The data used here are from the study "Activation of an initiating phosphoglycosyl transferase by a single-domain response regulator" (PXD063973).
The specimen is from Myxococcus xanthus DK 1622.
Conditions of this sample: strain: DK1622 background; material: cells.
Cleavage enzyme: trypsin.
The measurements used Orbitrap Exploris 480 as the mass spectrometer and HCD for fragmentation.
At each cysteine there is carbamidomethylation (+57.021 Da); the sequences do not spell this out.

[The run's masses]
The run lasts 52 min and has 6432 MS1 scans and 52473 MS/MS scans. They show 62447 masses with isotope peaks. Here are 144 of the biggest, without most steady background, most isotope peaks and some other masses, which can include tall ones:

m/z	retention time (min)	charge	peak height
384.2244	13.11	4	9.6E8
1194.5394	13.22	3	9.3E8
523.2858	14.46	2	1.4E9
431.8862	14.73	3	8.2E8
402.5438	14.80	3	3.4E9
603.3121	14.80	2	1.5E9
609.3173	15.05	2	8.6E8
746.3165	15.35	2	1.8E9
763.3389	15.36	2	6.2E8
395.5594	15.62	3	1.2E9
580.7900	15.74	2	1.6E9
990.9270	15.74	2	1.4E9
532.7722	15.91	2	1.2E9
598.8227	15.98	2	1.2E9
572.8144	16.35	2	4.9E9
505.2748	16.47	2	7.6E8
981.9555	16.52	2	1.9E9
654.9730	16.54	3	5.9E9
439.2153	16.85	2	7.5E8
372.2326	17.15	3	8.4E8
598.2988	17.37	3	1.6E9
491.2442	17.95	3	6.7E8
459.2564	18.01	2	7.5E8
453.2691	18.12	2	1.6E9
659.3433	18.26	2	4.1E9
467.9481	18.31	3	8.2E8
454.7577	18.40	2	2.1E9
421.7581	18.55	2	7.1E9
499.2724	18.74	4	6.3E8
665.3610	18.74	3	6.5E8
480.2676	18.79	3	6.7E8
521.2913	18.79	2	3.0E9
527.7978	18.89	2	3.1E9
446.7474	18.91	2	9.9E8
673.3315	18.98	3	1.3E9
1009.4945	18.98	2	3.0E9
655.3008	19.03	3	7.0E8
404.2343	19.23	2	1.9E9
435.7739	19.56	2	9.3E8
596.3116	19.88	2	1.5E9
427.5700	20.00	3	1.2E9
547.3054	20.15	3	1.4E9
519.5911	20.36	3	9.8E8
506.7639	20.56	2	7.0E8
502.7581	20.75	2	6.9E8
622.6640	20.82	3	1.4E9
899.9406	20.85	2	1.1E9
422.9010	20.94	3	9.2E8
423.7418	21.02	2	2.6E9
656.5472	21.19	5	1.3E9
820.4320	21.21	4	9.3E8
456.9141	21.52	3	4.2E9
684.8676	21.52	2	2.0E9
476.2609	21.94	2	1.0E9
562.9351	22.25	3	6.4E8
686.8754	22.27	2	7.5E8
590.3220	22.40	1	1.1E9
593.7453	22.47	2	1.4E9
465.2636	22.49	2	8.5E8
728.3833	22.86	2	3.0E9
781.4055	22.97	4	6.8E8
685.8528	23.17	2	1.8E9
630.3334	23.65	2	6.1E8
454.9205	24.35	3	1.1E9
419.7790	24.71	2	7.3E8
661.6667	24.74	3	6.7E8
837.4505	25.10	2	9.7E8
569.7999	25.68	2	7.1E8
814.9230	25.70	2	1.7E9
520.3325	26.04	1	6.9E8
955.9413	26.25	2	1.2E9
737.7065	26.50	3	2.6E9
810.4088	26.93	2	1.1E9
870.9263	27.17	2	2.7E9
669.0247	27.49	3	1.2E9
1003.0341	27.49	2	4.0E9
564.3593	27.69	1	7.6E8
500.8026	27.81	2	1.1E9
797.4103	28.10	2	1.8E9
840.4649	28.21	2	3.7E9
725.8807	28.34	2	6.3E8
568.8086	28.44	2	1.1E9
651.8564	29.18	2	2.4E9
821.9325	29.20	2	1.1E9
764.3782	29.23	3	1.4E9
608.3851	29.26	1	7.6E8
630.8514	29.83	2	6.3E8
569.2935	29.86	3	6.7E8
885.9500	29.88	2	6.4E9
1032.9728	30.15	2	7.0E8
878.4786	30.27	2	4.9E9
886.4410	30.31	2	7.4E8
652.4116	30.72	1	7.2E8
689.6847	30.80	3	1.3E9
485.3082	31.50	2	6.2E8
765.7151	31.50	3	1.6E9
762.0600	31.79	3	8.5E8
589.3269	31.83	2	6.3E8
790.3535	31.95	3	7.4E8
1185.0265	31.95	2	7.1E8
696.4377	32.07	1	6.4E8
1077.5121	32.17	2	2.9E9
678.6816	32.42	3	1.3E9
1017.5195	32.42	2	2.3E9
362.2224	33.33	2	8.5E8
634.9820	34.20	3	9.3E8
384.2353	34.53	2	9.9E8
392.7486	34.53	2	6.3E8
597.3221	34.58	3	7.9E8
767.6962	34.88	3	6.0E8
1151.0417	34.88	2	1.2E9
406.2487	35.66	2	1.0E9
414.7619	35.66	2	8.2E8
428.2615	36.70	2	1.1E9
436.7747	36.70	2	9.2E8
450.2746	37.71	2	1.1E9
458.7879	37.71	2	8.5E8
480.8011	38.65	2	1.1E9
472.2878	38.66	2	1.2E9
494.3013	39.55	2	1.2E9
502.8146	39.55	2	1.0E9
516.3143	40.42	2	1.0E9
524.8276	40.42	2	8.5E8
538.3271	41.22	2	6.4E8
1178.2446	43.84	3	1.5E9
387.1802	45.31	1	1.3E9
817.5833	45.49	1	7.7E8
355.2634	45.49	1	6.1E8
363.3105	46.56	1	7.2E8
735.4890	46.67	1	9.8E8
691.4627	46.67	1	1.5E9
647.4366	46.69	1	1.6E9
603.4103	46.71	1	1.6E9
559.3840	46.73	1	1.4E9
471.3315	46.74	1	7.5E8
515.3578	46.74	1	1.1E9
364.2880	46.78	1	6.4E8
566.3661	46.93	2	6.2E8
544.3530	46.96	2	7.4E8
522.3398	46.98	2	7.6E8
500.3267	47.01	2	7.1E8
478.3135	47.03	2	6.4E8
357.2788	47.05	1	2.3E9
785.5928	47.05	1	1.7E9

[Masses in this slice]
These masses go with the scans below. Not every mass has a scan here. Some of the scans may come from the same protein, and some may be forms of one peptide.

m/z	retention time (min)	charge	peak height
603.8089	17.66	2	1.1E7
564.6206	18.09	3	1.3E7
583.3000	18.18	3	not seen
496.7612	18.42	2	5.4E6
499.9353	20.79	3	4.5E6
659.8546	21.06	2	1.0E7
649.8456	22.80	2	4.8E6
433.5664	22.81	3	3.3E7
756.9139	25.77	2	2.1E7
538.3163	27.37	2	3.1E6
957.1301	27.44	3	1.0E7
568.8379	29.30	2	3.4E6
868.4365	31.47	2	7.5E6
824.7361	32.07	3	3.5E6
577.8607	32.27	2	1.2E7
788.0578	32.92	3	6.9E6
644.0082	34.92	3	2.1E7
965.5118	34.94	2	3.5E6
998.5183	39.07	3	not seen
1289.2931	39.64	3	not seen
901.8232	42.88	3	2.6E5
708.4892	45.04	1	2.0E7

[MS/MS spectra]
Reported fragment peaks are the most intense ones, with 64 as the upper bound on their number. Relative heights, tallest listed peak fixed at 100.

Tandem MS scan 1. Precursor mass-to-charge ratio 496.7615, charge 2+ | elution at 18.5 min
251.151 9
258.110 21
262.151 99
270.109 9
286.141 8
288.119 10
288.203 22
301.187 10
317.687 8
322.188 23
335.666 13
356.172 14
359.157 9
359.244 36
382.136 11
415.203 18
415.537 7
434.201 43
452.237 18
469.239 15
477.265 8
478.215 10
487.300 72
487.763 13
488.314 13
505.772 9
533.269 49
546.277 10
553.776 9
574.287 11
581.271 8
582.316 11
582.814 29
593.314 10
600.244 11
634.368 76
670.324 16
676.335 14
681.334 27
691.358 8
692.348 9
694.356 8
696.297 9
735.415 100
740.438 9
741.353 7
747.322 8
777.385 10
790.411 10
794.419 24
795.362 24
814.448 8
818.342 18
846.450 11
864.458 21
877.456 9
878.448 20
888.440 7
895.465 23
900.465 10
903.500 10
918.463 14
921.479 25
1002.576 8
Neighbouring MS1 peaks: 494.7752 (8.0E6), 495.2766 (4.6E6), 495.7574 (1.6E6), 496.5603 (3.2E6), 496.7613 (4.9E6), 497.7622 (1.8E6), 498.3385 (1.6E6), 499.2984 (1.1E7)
Identified fragments: 288.203 [y2 +LR] | 359.244 [y3 +A] | 487.300 [y4 +Q] | 634.368 [y5 +F] | 317.687 [y5++] | 735.415 [y6 +T] | 864.458 [y7 +E] | 921.479 [y8 +G] | 258.110 [b3 +AGE] | 359.157 [b4 +T] | 846.450 [y7-H2O] | 452.237 [y8-H2O++] | 270.109 [int GET-H2O] | 288.119 [int GET]
Sequence: AGETFQALR (99%)
From: 3-oxoacyl-(Acyl-carrier-protein) synthase (MXAN_0853, Q1DE09)

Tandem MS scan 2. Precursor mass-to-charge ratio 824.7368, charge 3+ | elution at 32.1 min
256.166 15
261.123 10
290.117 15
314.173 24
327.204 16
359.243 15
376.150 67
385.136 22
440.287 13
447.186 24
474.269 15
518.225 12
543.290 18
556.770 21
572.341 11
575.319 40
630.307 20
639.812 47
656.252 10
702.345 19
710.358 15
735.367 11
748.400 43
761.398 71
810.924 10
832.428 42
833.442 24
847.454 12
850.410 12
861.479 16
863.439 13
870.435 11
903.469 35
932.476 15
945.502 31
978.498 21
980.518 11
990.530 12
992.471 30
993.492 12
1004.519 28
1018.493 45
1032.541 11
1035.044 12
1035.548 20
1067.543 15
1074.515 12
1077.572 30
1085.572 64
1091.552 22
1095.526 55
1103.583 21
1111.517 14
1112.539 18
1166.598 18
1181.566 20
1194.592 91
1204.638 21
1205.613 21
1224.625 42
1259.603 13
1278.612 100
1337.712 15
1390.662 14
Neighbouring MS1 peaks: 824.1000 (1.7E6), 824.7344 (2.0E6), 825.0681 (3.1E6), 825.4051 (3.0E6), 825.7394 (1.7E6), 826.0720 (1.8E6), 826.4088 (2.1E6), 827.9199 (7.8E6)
Identified fragments: 359.243 [y3 +ALR] | 474.269 [y4 +D] | 575.319 [y5 +T] | 761.398 [y6 +W] | 832.428 [y7 +A] | 903.469 [y8 +A] | 1018.493 [y9 +D] | 1181.566 [y10 +Y] | 1278.612 [y11 +P] | 639.812 [y11++] | 256.166 [b3 +AAL] | 327.204 [b4 +A] | 440.287 [b5 +L] | 1095.526 [b11] | 1194.592 [b12 +V] | 1166.598 [a12] | 376.150 [int PYD] | 447.186 [int PYDA] | 518.225 [int PYDAA]
Sequence: AALALVGHSDCVPYDAAWTDALR (99%)
From: Acetylornithine deacetylase (argE, O68873)

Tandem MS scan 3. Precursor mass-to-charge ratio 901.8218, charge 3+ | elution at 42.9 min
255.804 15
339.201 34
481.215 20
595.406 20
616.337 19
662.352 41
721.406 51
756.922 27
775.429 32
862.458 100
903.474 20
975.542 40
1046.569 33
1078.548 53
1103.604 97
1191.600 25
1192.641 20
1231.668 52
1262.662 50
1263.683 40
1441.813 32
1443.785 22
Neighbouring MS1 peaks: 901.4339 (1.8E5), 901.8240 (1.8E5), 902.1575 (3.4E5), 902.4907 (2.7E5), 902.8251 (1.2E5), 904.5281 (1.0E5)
Identified fragments: 662.352 [y6] | 775.429 [y7 +L] | 862.458 [y8 +S] | 975.542 [y9 +L] | 1046.569 [y10 +A] | 1103.604 [y11 +G] | 1231.668 [y12 +Q] | 616.337 [y12++] | 1441.813 [y14 +PL] | 721.406 [y14++] | 756.922 [y15++ +A] | 1078.548 [b10] | 1262.662 [b12 +IA] | 339.201 [int PLQ]
Sequence: AKFSDTIDSIIAPLQGALSLDTSIAR (90%)
From: Cystathionine beta-synthase (MXAN_2041, Q1DAQ3)

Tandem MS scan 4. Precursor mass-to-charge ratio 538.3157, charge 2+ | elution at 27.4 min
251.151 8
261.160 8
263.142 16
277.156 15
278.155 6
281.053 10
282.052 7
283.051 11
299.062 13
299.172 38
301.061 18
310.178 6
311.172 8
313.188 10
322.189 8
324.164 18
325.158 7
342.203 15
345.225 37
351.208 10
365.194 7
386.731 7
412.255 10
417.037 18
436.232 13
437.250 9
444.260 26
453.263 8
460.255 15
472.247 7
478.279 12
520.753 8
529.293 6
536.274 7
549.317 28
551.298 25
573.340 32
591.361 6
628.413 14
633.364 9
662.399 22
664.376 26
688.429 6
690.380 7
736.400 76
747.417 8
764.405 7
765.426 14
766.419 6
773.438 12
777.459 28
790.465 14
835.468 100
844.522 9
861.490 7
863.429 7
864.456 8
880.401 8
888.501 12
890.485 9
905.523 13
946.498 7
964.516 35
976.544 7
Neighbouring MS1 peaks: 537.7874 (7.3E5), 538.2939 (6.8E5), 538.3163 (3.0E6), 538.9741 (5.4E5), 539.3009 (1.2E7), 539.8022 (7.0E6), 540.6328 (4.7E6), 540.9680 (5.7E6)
Identified fragments: 324.164 [y3 +HAP] | 437.250 [y4 +I] | 551.298 [y5 +N] | 664.376 [y6 +L] | 777.459 [y7 +L] | 905.523 [y8 +Q] | 453.263 [y8++] | 976.544 [y9 +A] | 299.172 [b3 +VAQ] | 412.255 [b4 +L] | 888.501 [y8-NH3]
Sequence: VAQLLNIHAP (99%)
From: 3-oxoacyl-(Acyl-carrier-protein) synthase (MXAN_0853, Q1DE09)

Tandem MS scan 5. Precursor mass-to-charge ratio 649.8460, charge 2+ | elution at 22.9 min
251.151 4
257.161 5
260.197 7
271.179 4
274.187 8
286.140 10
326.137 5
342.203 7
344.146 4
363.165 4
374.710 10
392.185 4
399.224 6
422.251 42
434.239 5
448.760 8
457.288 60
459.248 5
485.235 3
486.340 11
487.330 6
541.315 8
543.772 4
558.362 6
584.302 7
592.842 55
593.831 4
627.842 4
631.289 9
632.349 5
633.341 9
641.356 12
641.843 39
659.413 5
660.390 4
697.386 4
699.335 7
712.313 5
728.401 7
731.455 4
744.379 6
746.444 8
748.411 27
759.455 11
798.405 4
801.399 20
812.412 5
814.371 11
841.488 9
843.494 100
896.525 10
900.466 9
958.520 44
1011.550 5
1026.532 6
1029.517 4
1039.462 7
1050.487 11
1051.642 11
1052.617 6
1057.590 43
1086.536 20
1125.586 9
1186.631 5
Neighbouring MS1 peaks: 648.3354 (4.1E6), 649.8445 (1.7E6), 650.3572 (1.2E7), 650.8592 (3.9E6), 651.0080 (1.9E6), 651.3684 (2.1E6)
Identified fragments: 459.248 [y3 +FHR] | 631.289 [y5 +GD] | 744.379 [y6 +L] | 801.399 [y7 +G] | 900.466 [y8 +V] | 1029.517 [y9 +E] | 1086.536 [y10 +G] | 543.772 [y10++] | 399.224 [b4] | 584.302 [y11-H2O++]
Sequence: LVGEVGLGDFHR (90%)
From: Acetyltransferase, GNAT family (MXAN_5306, Q1D1L6)

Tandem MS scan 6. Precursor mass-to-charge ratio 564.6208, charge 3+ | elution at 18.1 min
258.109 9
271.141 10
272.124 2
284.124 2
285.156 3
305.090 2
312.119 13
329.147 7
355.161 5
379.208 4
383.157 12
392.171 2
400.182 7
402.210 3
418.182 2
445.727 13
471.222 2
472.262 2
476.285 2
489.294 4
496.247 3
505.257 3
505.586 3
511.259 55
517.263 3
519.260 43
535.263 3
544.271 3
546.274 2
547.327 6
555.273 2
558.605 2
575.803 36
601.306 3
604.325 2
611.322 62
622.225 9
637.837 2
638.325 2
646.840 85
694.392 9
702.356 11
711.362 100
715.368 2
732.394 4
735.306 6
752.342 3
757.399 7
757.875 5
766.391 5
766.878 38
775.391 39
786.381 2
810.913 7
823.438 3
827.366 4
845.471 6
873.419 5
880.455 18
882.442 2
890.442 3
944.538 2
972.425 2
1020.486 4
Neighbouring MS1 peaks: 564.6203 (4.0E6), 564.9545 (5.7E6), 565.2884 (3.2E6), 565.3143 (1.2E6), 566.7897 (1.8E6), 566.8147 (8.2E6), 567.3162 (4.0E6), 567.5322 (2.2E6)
Identified fragments: 489.294 [y4] | 402.210 [y7++ +NAE] | 890.442 [y8 +S] | 445.727 [y8++] | 519.260 [y9++ +F] | 575.803 [y10++ +L] | 611.322 [y11++ +A] | 646.840 [y12++ +A] | 711.362 [y13++ +E] | 775.391 [y14++ +Q] | 517.263 [y14+++] | 810.913 [y15++ +A] | 271.141 [b3 +AAQ] | 400.182 [b4 +E] | 471.222 [b5 +A] | 472.262 [y4-NH3] | 601.306 [y5-NH3] | 786.381 [y7-NH3] | 873.419 [y8-NH3] | 1020.486 [y9-NH3] | 637.837 [y12-H2O++] | 702.356 [y13-H2O++] | 766.391 [y14-H2O++] | 766.878 [y14-NH3++] | 383.157 [b4-NH3] | 258.109 [int QE] | 272.124 [int EAA] | 329.147 [int AQE]
Sequence: AAQEAALFSNAETGRR (99%)
From: 3-oxoacyl-(Acyl-carrier-protein) synthase (MXAN_0853, Q1DE09)
Probable co-eluting peptide: ANVLQESQLK, 2+, precursor 565.31. Ions: 285.156 [b3] | 732.394 [y6] | 845.471 [y7] | 944.538 [y8]

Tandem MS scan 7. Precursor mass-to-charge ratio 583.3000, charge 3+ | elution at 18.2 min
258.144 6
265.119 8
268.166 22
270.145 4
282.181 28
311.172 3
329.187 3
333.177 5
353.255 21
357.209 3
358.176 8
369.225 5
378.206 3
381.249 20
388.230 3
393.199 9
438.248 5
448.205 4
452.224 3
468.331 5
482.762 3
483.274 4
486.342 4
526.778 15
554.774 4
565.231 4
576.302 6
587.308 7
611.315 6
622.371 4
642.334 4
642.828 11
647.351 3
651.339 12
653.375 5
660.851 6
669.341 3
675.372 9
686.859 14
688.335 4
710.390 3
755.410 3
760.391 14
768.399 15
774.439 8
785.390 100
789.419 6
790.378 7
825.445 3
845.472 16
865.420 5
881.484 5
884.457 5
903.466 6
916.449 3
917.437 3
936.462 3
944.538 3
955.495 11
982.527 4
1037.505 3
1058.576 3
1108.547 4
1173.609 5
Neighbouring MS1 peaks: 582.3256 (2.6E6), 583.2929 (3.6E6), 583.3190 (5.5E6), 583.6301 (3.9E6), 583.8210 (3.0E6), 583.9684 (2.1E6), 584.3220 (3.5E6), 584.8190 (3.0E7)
Identified fragments: 333.177 [y3 +GEK] | 448.205 [y4 +D] | 576.302 [y5 +K] | 675.372 [y6 +V] | 774.439 [y7 +V] | 845.472 [y8 +A] | 944.538 [y9 +V] | 1058.576 [y10 +N] | 1173.609 [y11 +D] | 587.308 [y11++] | 651.339 [y12++ +Q] | 686.859 [y13++ +A] | 760.391 [y14++ +F] | 258.144 [y2-H2O] | 329.187 [y6-H2O++] | 642.828 [y12-NH3++] | 358.176 [b3-H2O] | 642.334 [b12-NH3++]
Sequence: EVFAQDNVAVVKDGEK (99%)
From: Cystathionine beta-synthase (MXAN_2041, Q1DAQ3)
Probable co-eluting peptide: LPAVPGNEGVGR, 2+, precursor 583.32. Ions: 282.181 [b3] | 381.249 [b4] | 388.230 [y4] | 688.335 [y7] | 785.390 [y8] | 884.457 [y9] | 955.495 [y10]

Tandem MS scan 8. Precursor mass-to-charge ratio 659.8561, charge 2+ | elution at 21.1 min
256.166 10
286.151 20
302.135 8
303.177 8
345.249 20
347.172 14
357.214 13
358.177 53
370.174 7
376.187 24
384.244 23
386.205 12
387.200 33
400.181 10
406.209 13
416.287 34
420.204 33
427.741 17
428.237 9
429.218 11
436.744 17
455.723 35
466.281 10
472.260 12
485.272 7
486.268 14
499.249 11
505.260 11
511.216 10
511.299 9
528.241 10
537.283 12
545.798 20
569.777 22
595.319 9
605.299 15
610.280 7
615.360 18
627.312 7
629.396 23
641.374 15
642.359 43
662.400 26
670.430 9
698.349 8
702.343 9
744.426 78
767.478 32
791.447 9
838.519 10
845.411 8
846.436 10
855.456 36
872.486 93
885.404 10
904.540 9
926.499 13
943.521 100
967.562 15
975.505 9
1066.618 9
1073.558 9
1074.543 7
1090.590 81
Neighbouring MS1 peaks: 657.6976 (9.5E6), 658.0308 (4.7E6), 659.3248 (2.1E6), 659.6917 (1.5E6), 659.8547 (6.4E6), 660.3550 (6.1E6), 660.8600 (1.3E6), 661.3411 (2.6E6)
Against scan 7, the neutral mass is about 429.18 Da lighter. Moved by the same mass, divided by the ion's charge: that scan's y7 to 345.249 (y3 here), y8 to 416.287 (y4 here), y10 to 629.396 (y6 here), y11 to 744.426 (y7 here), y12++ to 436.744 (y8++ here).
Identified fragments: 345.249 [y3 +VVK] | 416.287 [y4 +A] | 629.396 [y6 +NV] | 744.426 [y7 +D] | 872.486 [y8 +Q] | 436.744 [y8++] | 943.521 [y9 +A] | 472.260 [y9++] | 1090.590 [y10 +F] | 545.798 [y10++] | 376.187 [b3 +EVF] | 855.456 [y8-NH3] | 427.741 [y8-H2O++] | 428.237 [y8-NH3++] | 926.499 [y9-NH3] | 1073.558 [y10-NH3] | 537.283 [y10-NH3++] | 358.177 [b3-H2O] | 429.218 [b4-H2O] | 885.404 [b8-H2O] | 347.172 [int FAQ] | 400.181 [int DNVA]
Sequence: EVFAQDNVAVVK (99%)
From: Cystathionine beta-synthase (MXAN_2041, Q1DAQ3)

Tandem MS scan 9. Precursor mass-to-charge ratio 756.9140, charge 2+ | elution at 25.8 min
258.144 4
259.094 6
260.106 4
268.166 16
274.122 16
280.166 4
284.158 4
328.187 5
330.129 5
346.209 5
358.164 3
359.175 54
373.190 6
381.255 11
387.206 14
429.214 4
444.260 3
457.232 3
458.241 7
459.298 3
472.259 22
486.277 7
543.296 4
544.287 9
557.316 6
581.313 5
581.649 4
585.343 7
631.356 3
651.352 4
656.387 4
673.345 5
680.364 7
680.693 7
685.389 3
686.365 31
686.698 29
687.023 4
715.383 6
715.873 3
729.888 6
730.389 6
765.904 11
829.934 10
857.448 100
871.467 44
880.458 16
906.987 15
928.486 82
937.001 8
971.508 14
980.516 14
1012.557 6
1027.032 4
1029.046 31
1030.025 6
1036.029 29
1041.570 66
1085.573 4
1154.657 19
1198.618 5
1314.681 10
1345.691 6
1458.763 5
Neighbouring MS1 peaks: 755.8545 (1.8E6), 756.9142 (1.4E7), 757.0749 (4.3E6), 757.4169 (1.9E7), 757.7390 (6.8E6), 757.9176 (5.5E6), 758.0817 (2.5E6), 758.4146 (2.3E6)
Identified fragments: 631.356 [y6] | 857.448 [y8 +PE] | 928.486 [y9 +A] | 1041.570 [y10 +I] | 1154.657 [y11 +I] | 1314.681 [y12 +C] | 359.175 [b3 +VVC] | 472.259 [b4 +I] | 585.343 [b5 +I] | 656.387 [b6 +A] | 260.106 [int VC] | 274.122 [int CI] | 373.190 [int VCI] | 387.206 [int CII] | 458.241 [int CIIA] | 486.277 [int VCII]
Sequence: VVCIIAPENAASIR (90%)
From: Acetyltransferase, GNAT family (MXAN_5306, Q1D1L6)
Probable co-eluting peptide: VVEEAPSVLFADGRNPELAQK, 3+, precursor 757.07. Ions: 328.187 [b3] | 346.209 [y3] | 457.232 [b4] | 685.389 [y6] | 1012.557 [y9] | 1198.618 [y11] | 1345.691 [y12] | 1458.763 [y13]

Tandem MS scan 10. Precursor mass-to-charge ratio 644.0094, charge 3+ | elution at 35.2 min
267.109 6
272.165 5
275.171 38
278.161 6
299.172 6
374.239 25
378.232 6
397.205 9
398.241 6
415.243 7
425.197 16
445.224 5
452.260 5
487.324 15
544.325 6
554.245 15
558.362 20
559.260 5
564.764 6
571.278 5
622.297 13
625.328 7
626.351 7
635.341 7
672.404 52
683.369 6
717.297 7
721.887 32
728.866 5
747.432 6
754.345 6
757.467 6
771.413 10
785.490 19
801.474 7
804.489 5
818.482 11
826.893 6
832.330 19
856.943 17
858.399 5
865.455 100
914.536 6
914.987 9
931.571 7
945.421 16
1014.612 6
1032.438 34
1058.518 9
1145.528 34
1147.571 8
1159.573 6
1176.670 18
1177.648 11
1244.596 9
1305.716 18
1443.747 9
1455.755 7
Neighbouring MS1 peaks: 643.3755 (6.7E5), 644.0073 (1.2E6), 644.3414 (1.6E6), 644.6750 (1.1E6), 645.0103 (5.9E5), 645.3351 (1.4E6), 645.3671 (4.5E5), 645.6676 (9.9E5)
Identified fragments: 275.171 [y3 +AGK] | 374.239 [y4 +V] | 487.324 [y5 +L] | 558.362 [y6 +A] | 672.404 [y7 +N] | 785.490 [y8 +L] | 1176.670 [y11 +YDL] | 1305.716 [y12 +E] | 721.887 [y13++ +H] | 771.413 [y14++ +V] | 865.455 [y16++ +GM] | 914.987 [y17++ +V] | 1032.438 [b9] | 1145.528 [b10 +L] | 856.943 [y16-NH3++] | 267.109 [int HE] | 299.172 [int LNA] | 398.241 [int NALV] | 425.197 [int GMVH]
Sequence: TVGMVHEYDLLNALVAGK (99%)
From: Cystathionine beta-synthase (MXAN_2041, Q1DAQ3)

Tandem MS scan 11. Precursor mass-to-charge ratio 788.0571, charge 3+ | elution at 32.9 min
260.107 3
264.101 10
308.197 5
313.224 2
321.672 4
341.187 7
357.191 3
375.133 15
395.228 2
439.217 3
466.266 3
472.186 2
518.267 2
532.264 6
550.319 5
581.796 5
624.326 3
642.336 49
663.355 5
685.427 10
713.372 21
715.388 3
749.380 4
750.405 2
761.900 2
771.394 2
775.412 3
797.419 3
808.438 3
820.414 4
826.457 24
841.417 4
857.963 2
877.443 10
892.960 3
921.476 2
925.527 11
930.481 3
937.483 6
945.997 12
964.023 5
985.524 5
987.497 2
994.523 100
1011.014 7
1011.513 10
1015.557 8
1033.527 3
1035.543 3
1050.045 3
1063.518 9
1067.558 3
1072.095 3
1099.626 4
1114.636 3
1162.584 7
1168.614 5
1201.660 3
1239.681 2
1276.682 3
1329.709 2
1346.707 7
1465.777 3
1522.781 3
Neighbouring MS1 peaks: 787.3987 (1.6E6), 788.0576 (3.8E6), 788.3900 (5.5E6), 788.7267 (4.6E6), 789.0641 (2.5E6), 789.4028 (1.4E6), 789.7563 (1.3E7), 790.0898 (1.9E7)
Identified fragments: 642.336 [y6] | 321.672 [y6++] | 713.372 [y7 +A] | 357.191 [y7++] | 826.457 [y8 +L] | 925.527 [y9 +V] | 1522.781 [y15] | 761.900 [y15++] | 797.419 [y16++ +A] | 945.997 [y19++ +PLS] | 994.523 [y20++ +P] | 663.355 [y20+++] | 375.133 [b3 +DMQ] | 472.186 [b4 +P] | 937.483 [y19-NH3++] | 985.524 [y20-H2O++] | 1050.045 [y21-NH3++] | 260.107 [int MQ] | 308.197 [int PPL] | 395.228 [int PPLS] | 466.266 [int PPLSA]
Sequence: DMQPPLSAGPEAGWVLAPGFHGK (99%)
From: Acetyltransferase, GNAT family (MXAN_5306, Q1D1L6)

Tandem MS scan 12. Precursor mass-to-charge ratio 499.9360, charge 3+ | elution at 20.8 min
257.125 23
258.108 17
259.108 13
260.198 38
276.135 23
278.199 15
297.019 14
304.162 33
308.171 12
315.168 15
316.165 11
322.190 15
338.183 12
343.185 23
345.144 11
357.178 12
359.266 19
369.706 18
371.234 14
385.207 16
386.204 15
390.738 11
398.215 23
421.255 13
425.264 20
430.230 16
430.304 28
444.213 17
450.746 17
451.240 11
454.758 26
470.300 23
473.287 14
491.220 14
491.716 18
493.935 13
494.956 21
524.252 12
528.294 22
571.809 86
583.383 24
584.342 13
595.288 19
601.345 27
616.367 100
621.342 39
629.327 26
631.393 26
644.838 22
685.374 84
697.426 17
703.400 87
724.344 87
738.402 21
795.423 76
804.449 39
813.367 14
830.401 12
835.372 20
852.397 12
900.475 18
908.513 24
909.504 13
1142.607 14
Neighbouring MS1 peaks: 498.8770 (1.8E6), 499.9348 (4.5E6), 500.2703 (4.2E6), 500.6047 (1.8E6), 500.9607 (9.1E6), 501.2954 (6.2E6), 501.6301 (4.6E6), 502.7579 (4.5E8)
Identified fragments: 473.287 [y4] | 601.345 [y5 +Q] | 738.402 [y6 +H] | 369.706 [y6++] | 795.423 [y7 +G] | 398.215 [y7++] | 908.513 [y8 +I] | 454.758 [y8++] | 528.294 [y9++ +F] | 1142.607 [y10 +S] | 571.809 [y10++] | 621.342 [y11++ +V] | 685.374 [y13++ +GA] | 257.125 [b4] | 338.183 [b5-H2O] | 493.935 [precursor-H2O+++] | 308.171 [int IGH] | 315.168 [int GAVS]
Sequence: GAGAVSFIGHQANLR (99%)
From: 3-oxoacyl-(Acyl-carrier-protein) synthase (MXAN_0853, Q1DE09)

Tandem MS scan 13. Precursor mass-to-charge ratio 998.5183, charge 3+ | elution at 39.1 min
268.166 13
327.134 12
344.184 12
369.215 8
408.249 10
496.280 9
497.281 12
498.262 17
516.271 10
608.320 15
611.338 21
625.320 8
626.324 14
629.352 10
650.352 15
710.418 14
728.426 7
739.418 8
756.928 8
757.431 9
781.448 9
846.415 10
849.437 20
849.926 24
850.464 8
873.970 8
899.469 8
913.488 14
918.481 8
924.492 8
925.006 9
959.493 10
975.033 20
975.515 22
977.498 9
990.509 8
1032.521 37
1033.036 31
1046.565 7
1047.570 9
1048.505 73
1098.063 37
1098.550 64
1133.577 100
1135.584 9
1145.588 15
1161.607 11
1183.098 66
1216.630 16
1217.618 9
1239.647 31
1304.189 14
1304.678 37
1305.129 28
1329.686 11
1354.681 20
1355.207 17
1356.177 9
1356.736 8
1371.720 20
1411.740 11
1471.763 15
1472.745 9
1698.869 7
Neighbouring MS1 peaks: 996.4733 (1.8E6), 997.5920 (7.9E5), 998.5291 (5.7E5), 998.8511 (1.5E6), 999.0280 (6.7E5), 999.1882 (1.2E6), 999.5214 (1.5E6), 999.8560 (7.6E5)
Identified fragments: 608.320 [y5] | 1046.565 [y9] | 1356.736 [y12 +PNV] | 756.928 [y13++ +R] | 873.970 [y15++ +SF] | 924.492 [y16++ +T] | 975.033 [y17++ +T] | 1032.521 [y18++ +D] | 1098.063 [y19++ +M] | 1133.577 [y20++ +A] | 1183.098 [y21++ +V] | 1239.647 [y22++ +L] | 1304.189 [y23++ +E] | 1354.681 [y24++ +T] | 516.271 [b5] | 629.352 [b6 +L] | 728.426 [b7 +V] | 268.166 [b3-H2O] | 369.215 [b4-H2O] | 498.262 [b5-H2O] | 611.338 [b6-H2O] | 710.418 [b7-H2O] | 781.448 [b8-H2O] | 344.184 [int LTE] | 757.431 [y13++ isotope] | 1047.570 [y9 isotope]
Sequence: ATLTELVAMDTTSFRPNVPLIDYAQAR (99%)
From: Acetylornithine deacetylase (argE, O68873)

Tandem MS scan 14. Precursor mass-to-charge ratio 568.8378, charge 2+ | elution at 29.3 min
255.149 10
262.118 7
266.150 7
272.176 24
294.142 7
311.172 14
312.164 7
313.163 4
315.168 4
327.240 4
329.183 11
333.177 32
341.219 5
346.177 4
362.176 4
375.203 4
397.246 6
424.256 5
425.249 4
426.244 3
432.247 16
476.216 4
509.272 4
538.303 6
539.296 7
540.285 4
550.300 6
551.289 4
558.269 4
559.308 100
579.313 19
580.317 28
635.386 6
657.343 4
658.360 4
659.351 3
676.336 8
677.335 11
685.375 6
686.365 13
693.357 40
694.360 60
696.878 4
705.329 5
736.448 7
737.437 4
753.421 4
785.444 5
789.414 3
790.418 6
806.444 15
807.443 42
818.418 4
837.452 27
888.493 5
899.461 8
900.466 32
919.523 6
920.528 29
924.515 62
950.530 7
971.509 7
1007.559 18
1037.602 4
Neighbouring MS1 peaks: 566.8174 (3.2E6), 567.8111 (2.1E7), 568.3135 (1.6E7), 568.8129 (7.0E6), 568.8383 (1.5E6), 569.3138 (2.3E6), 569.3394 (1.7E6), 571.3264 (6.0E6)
Identified fragments: 635.386 [y5] | 736.448 [y6 +T] | 924.515 [y8 +ST] | 1037.602 [y9 +I]
Sequence: VISTTSLFLR (90%)
From: Beta-lactamase (MXAN_1911, Q1DB18)

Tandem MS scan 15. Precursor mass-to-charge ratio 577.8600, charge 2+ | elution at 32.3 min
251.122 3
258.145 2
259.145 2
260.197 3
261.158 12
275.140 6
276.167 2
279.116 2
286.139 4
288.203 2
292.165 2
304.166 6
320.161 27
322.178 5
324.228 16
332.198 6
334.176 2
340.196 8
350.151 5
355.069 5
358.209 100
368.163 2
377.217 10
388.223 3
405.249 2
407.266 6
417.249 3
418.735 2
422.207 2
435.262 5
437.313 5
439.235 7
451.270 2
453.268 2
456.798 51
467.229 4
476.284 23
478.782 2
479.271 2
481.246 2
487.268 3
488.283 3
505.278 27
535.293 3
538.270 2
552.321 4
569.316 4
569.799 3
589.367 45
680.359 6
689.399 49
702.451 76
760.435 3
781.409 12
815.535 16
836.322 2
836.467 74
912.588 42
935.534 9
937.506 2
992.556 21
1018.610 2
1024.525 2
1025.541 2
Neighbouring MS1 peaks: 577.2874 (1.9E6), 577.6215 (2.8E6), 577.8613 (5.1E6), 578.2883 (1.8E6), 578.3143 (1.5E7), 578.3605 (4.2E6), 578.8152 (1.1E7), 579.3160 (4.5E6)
Identified fragments: 276.167 [y2 +TR] | 377.217 [y3 +T] | 476.284 [y4 +V] | 589.367 [y5 +I] | 702.451 [y6 +I] | 815.535 [y7 +I] | 912.588 [y8 +P] | 456.798 [y8++] | 453.268 [b4] | 322.178 [b3-H2O] | 435.262 [b4-H2O] | 324.228 [int LPI] | 437.313 [int LPII]
Sequence: ELPIIIVTTR (99%)
From: Chemotaxis protein CheY (MXAN_6965, Q1CWZ3)

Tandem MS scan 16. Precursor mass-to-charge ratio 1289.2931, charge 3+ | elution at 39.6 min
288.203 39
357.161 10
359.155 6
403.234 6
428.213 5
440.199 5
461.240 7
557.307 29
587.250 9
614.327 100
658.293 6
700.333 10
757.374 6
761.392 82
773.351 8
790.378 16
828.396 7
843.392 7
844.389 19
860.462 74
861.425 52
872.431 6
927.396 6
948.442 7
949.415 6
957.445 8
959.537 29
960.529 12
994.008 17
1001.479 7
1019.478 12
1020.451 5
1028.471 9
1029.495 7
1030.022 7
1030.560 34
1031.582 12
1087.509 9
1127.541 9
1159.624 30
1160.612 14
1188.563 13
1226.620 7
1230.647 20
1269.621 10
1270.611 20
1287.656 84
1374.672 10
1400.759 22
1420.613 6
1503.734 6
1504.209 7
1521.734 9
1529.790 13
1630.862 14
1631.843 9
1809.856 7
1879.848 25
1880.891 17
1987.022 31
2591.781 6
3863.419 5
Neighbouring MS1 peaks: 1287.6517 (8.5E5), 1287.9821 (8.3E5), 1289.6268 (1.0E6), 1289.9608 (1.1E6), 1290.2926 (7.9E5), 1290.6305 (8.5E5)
Identified fragments: 288.203 [y2 +IR] | 403.234 [y3 +D] | 557.307 [y5 +PG] | 614.327 [y6 +G] | 761.392 [y7 +F] | 860.462 [y8 +V] | 959.537 [y9 +V] | 1030.560 [y10 +A] | 1159.624 [y11 +E] | 1230.647 [y12 +A] | 1287.656 [y13 +G] | 1400.759 [y14 +L] | 1529.790 [y15 +E] | 1630.862 [y16 +T] | 1987.022 [y19 +PQM] | 994.008 [y19++] | 461.240 [b4] | 790.378 [b8] | 861.425 [b9 +A] | 1087.509 [b11 +PE] | 1188.563 [b12 +T] | 1374.672 [b14 +VS] | 1521.734 [b15 +F] | 1879.848 [b19] | 872.431 [y17-H2O++] | 773.351 [b8-NH3] | 843.392 [b9-H2O] | 844.389 [b9-NH3] | 1269.621 [b13-H2O] | 1270.611 [b13-NH3] | 1503.734 [b15-H2O] | 357.161 [int PQM] | 359.155 [int AEAS] | 587.250 [int PQMTE] | 700.333 [int PQMTEL]
Sequence: FLAEASGNAPETVSFGTEAPQMTELGAEAVVFGPGDIR (99%)
From: Acetylornithine deacetylase (argE, O68873)

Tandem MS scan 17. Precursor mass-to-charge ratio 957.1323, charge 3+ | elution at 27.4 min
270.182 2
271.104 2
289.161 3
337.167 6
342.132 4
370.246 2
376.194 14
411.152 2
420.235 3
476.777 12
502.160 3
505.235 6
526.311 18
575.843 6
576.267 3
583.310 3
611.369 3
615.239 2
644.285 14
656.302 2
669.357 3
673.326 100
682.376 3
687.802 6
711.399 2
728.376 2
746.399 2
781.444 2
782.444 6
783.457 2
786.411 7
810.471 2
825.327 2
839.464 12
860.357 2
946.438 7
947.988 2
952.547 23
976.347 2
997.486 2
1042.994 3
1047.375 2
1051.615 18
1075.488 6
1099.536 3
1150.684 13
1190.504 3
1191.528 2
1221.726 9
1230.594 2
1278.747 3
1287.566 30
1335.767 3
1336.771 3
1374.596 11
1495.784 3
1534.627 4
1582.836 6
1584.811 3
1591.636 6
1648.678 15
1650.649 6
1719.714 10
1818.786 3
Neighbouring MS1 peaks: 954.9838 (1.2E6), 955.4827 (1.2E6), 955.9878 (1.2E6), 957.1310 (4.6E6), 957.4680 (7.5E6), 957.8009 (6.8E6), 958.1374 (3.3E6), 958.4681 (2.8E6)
Identified fragments: 289.161 [y2 +NR] | 376.194 [y3 +S] | 505.235 [y4 +E] | 576.267 [y5 +A] | 673.326 [y6 +P] | 337.167 [y6++] | 786.411 [y7 +I] | 946.438 [y8 +C] | 1075.488 [y9 +E] | 1190.504 [y10 +D] | 1287.566 [y11 +P] | 644.285 [y11++] | 1374.596 [y12 +S] | 687.802 [y12++] | 1534.627 [y13 +C] | 1591.636 [y14 +G] | 1648.678 [y15 +G] | 1719.714 [y16 +A] | 860.357 [y16++] | 1818.786 [y17 +V] | 370.246 [b4] | 669.357 [b7 +PSD] | 782.444 [b8 +I] | 839.464 [b9 +G] | 420.235 [b9++] | 952.547 [b10 +L] | 476.777 [b10++] | 1051.615 [b11 +V] | 526.311 [b11++] | 1150.684 [b12 +V] | 575.843 [b12++] | 1221.726 [b13 +A] | 611.369 [b13++] | 1278.747 [b14 +G] | 1335.767 [b15 +G] | 1495.784 [b16 +C] | 1582.836 [b17 +S] | 656.302 [y6-NH3] | 270.182 [int GLV] | 342.132 [int PDE] | 502.160 [int PDEC] | 583.310 [int PSDIGL] | 1336.771 [b15 isotope]
Sequence: AGLKPSDIGLVVAGGCSPDECIPAESNR (99%)
From: 3-oxoacyl-(Acyl-carrier-protein) synthase (MXAN_0853, Q1DE09)

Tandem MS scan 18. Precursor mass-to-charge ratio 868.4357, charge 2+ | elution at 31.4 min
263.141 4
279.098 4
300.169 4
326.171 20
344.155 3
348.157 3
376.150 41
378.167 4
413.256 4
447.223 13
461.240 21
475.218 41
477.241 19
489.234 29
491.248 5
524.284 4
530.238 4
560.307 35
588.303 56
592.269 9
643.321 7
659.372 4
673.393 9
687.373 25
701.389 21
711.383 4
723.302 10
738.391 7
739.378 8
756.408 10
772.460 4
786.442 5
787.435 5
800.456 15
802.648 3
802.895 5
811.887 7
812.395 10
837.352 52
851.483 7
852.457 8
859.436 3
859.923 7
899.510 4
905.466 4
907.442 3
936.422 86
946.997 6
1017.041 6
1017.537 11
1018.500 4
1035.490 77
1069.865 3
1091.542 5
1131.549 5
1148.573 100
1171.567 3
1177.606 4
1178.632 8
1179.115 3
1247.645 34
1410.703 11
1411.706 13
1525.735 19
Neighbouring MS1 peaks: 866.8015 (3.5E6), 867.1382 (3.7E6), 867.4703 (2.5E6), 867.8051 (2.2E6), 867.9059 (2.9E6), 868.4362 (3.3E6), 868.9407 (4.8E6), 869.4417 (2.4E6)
Identified fragments: 477.241 [y4] | 592.269 [y5 +D] | 837.352 [y7 +NM] | 936.422 [y8 +V] | 1035.490 [y9 +V] | 1148.573 [y10 +L] | 1247.645 [y11 +V] | 1410.703 [y12 +Y] | 1525.735 [y13 +D] | 326.171 [b3 +LPD] | 489.234 [b4 +Y] | 588.303 [b5 +V] | 701.389 [b6 +L] | 800.456 [b7 +V] | 1131.549 [y10-NH3] | 802.895 [y14-H2O++] | 461.240 [a4] | 560.307 [a5] | 673.393 [a6] | 772.460 [a7] | 859.436 [precursor-H2O++] | 859.923 [precursor-NH3++] | 263.141 [int YV] | 279.098 [int DY] | 376.150 [int PDY] | 378.167 [int DYV] | 475.218 [int PDYV] | 491.248 [int DYVL] | 687.373 [int PDYVLV] | 1411.706 [y12 isotope]
Sequence: LPDYVLVVNMDNSTR (99%)
From: 3-oxoacyl-(Acyl-carrier-protein) synthase (MXAN_0853, Q1DE09)

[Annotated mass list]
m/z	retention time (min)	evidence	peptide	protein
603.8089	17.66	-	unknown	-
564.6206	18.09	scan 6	AAQEAALFSNAETGRR	3-oxoacyl-(Acyl-carrier-protein) synthase (Q1DE09)
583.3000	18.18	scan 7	EVFAQDNVAVVKDGEK	Cystathionine beta-synthase (Q1DAQ3)
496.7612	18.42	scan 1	AGETFQALR	3-oxoacyl-(Acyl-carrier-protein) synthase (Q1DE09)
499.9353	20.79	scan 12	GAGAVSFIGHQANLR	3-oxoacyl-(Acyl-carrier-protein) synthase (Q1DE09)
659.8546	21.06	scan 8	EVFAQDNVAVVK	Cystathionine beta-synthase (Q1DAQ3)
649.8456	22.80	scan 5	LVGEVGLGDFHR	Acetyltransferase, GNAT family (Q1D1L6)
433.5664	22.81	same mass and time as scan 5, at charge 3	LVGEVGLGDFHR	Acetyltransferase, GNAT family (Q1D1L6)
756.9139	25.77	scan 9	VVCIIAPENAASIR	Acetyltransferase, GNAT family (Q1D1L6)
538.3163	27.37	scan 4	VAQLLNIHAP	3-oxoacyl-(Acyl-carrier-protein) synthase (Q1DE09)
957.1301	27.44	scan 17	AGLKPSDIGLVVAGGCSPDECIPAESNR	3-oxoacyl-(Acyl-carrier-protein) synthase (Q1DE09)
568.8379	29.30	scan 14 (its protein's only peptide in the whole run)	VISTTSLFLR	Beta-lactamase (Q1DB18) (rests on one peptide)
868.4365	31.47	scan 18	LPDYVLVVNMDNSTR	3-oxoacyl-(Acyl-carrier-protein) synthase (Q1DE09)
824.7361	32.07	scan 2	AALALVGHSDCVPYDAAWTDALR	argE
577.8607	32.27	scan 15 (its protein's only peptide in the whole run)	ELPIIIVTTR	Chemotaxis protein CheY (Q1CWZ3) (rests on one peptide)
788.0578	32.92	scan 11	DMQPPLSAGPEAGWVLAPGFHGK	Acetyltransferase, GNAT family (Q1D1L6)
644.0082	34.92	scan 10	TVGMVHEYDLLNALVAGK	Cystathionine beta-synthase (Q1DAQ3)
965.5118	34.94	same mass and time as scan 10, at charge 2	TVGMVHEYDLLNALVAGK	Cystathionine beta-synthase (Q1DAQ3)
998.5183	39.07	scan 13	ATLTELVAMDTTSFRPNVPLIDYAQAR	argE
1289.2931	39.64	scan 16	FLAEASGNAPETVSFGTEAPQMTELGAEAVVFGPGDIR	argE
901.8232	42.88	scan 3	AKFSDTIDSIIAPLQGALSLDTSIAR	Cystathionine beta-synthase (Q1DAQ3)
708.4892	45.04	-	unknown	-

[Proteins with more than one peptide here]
- Scans 1, 4, 6, 12, 17 and 18: 6 peptides of 3-oxoacyl-(Acyl-carrier-protein) synthase (MXAN_0853, Q1DE09). These scans cover residues 60-75, 84-121, 147-161, 231-239 and 250-264 of its 334 residues.
- Scans 2, 13 and 16: 3 peptides of Acetylornithine deacetylase (argE, O68873). These scans cover residues 10-36, 72-94 and 311-348 of its 380 residues.
- Scans 3, 7, 8 and 10: 4 peptides of Cystathionine beta-synthase (MXAN_2041, Q1DAQ3). These scans cover residues 375-418 and 421-436 of its 455 residues.
- Scans 5, 9 and 11: 3 peptides of Acetyltransferase, GNAT family (MXAN_5306, Q1D1L6). These scans cover residues 79-113 and 136-149 of its 182 residues.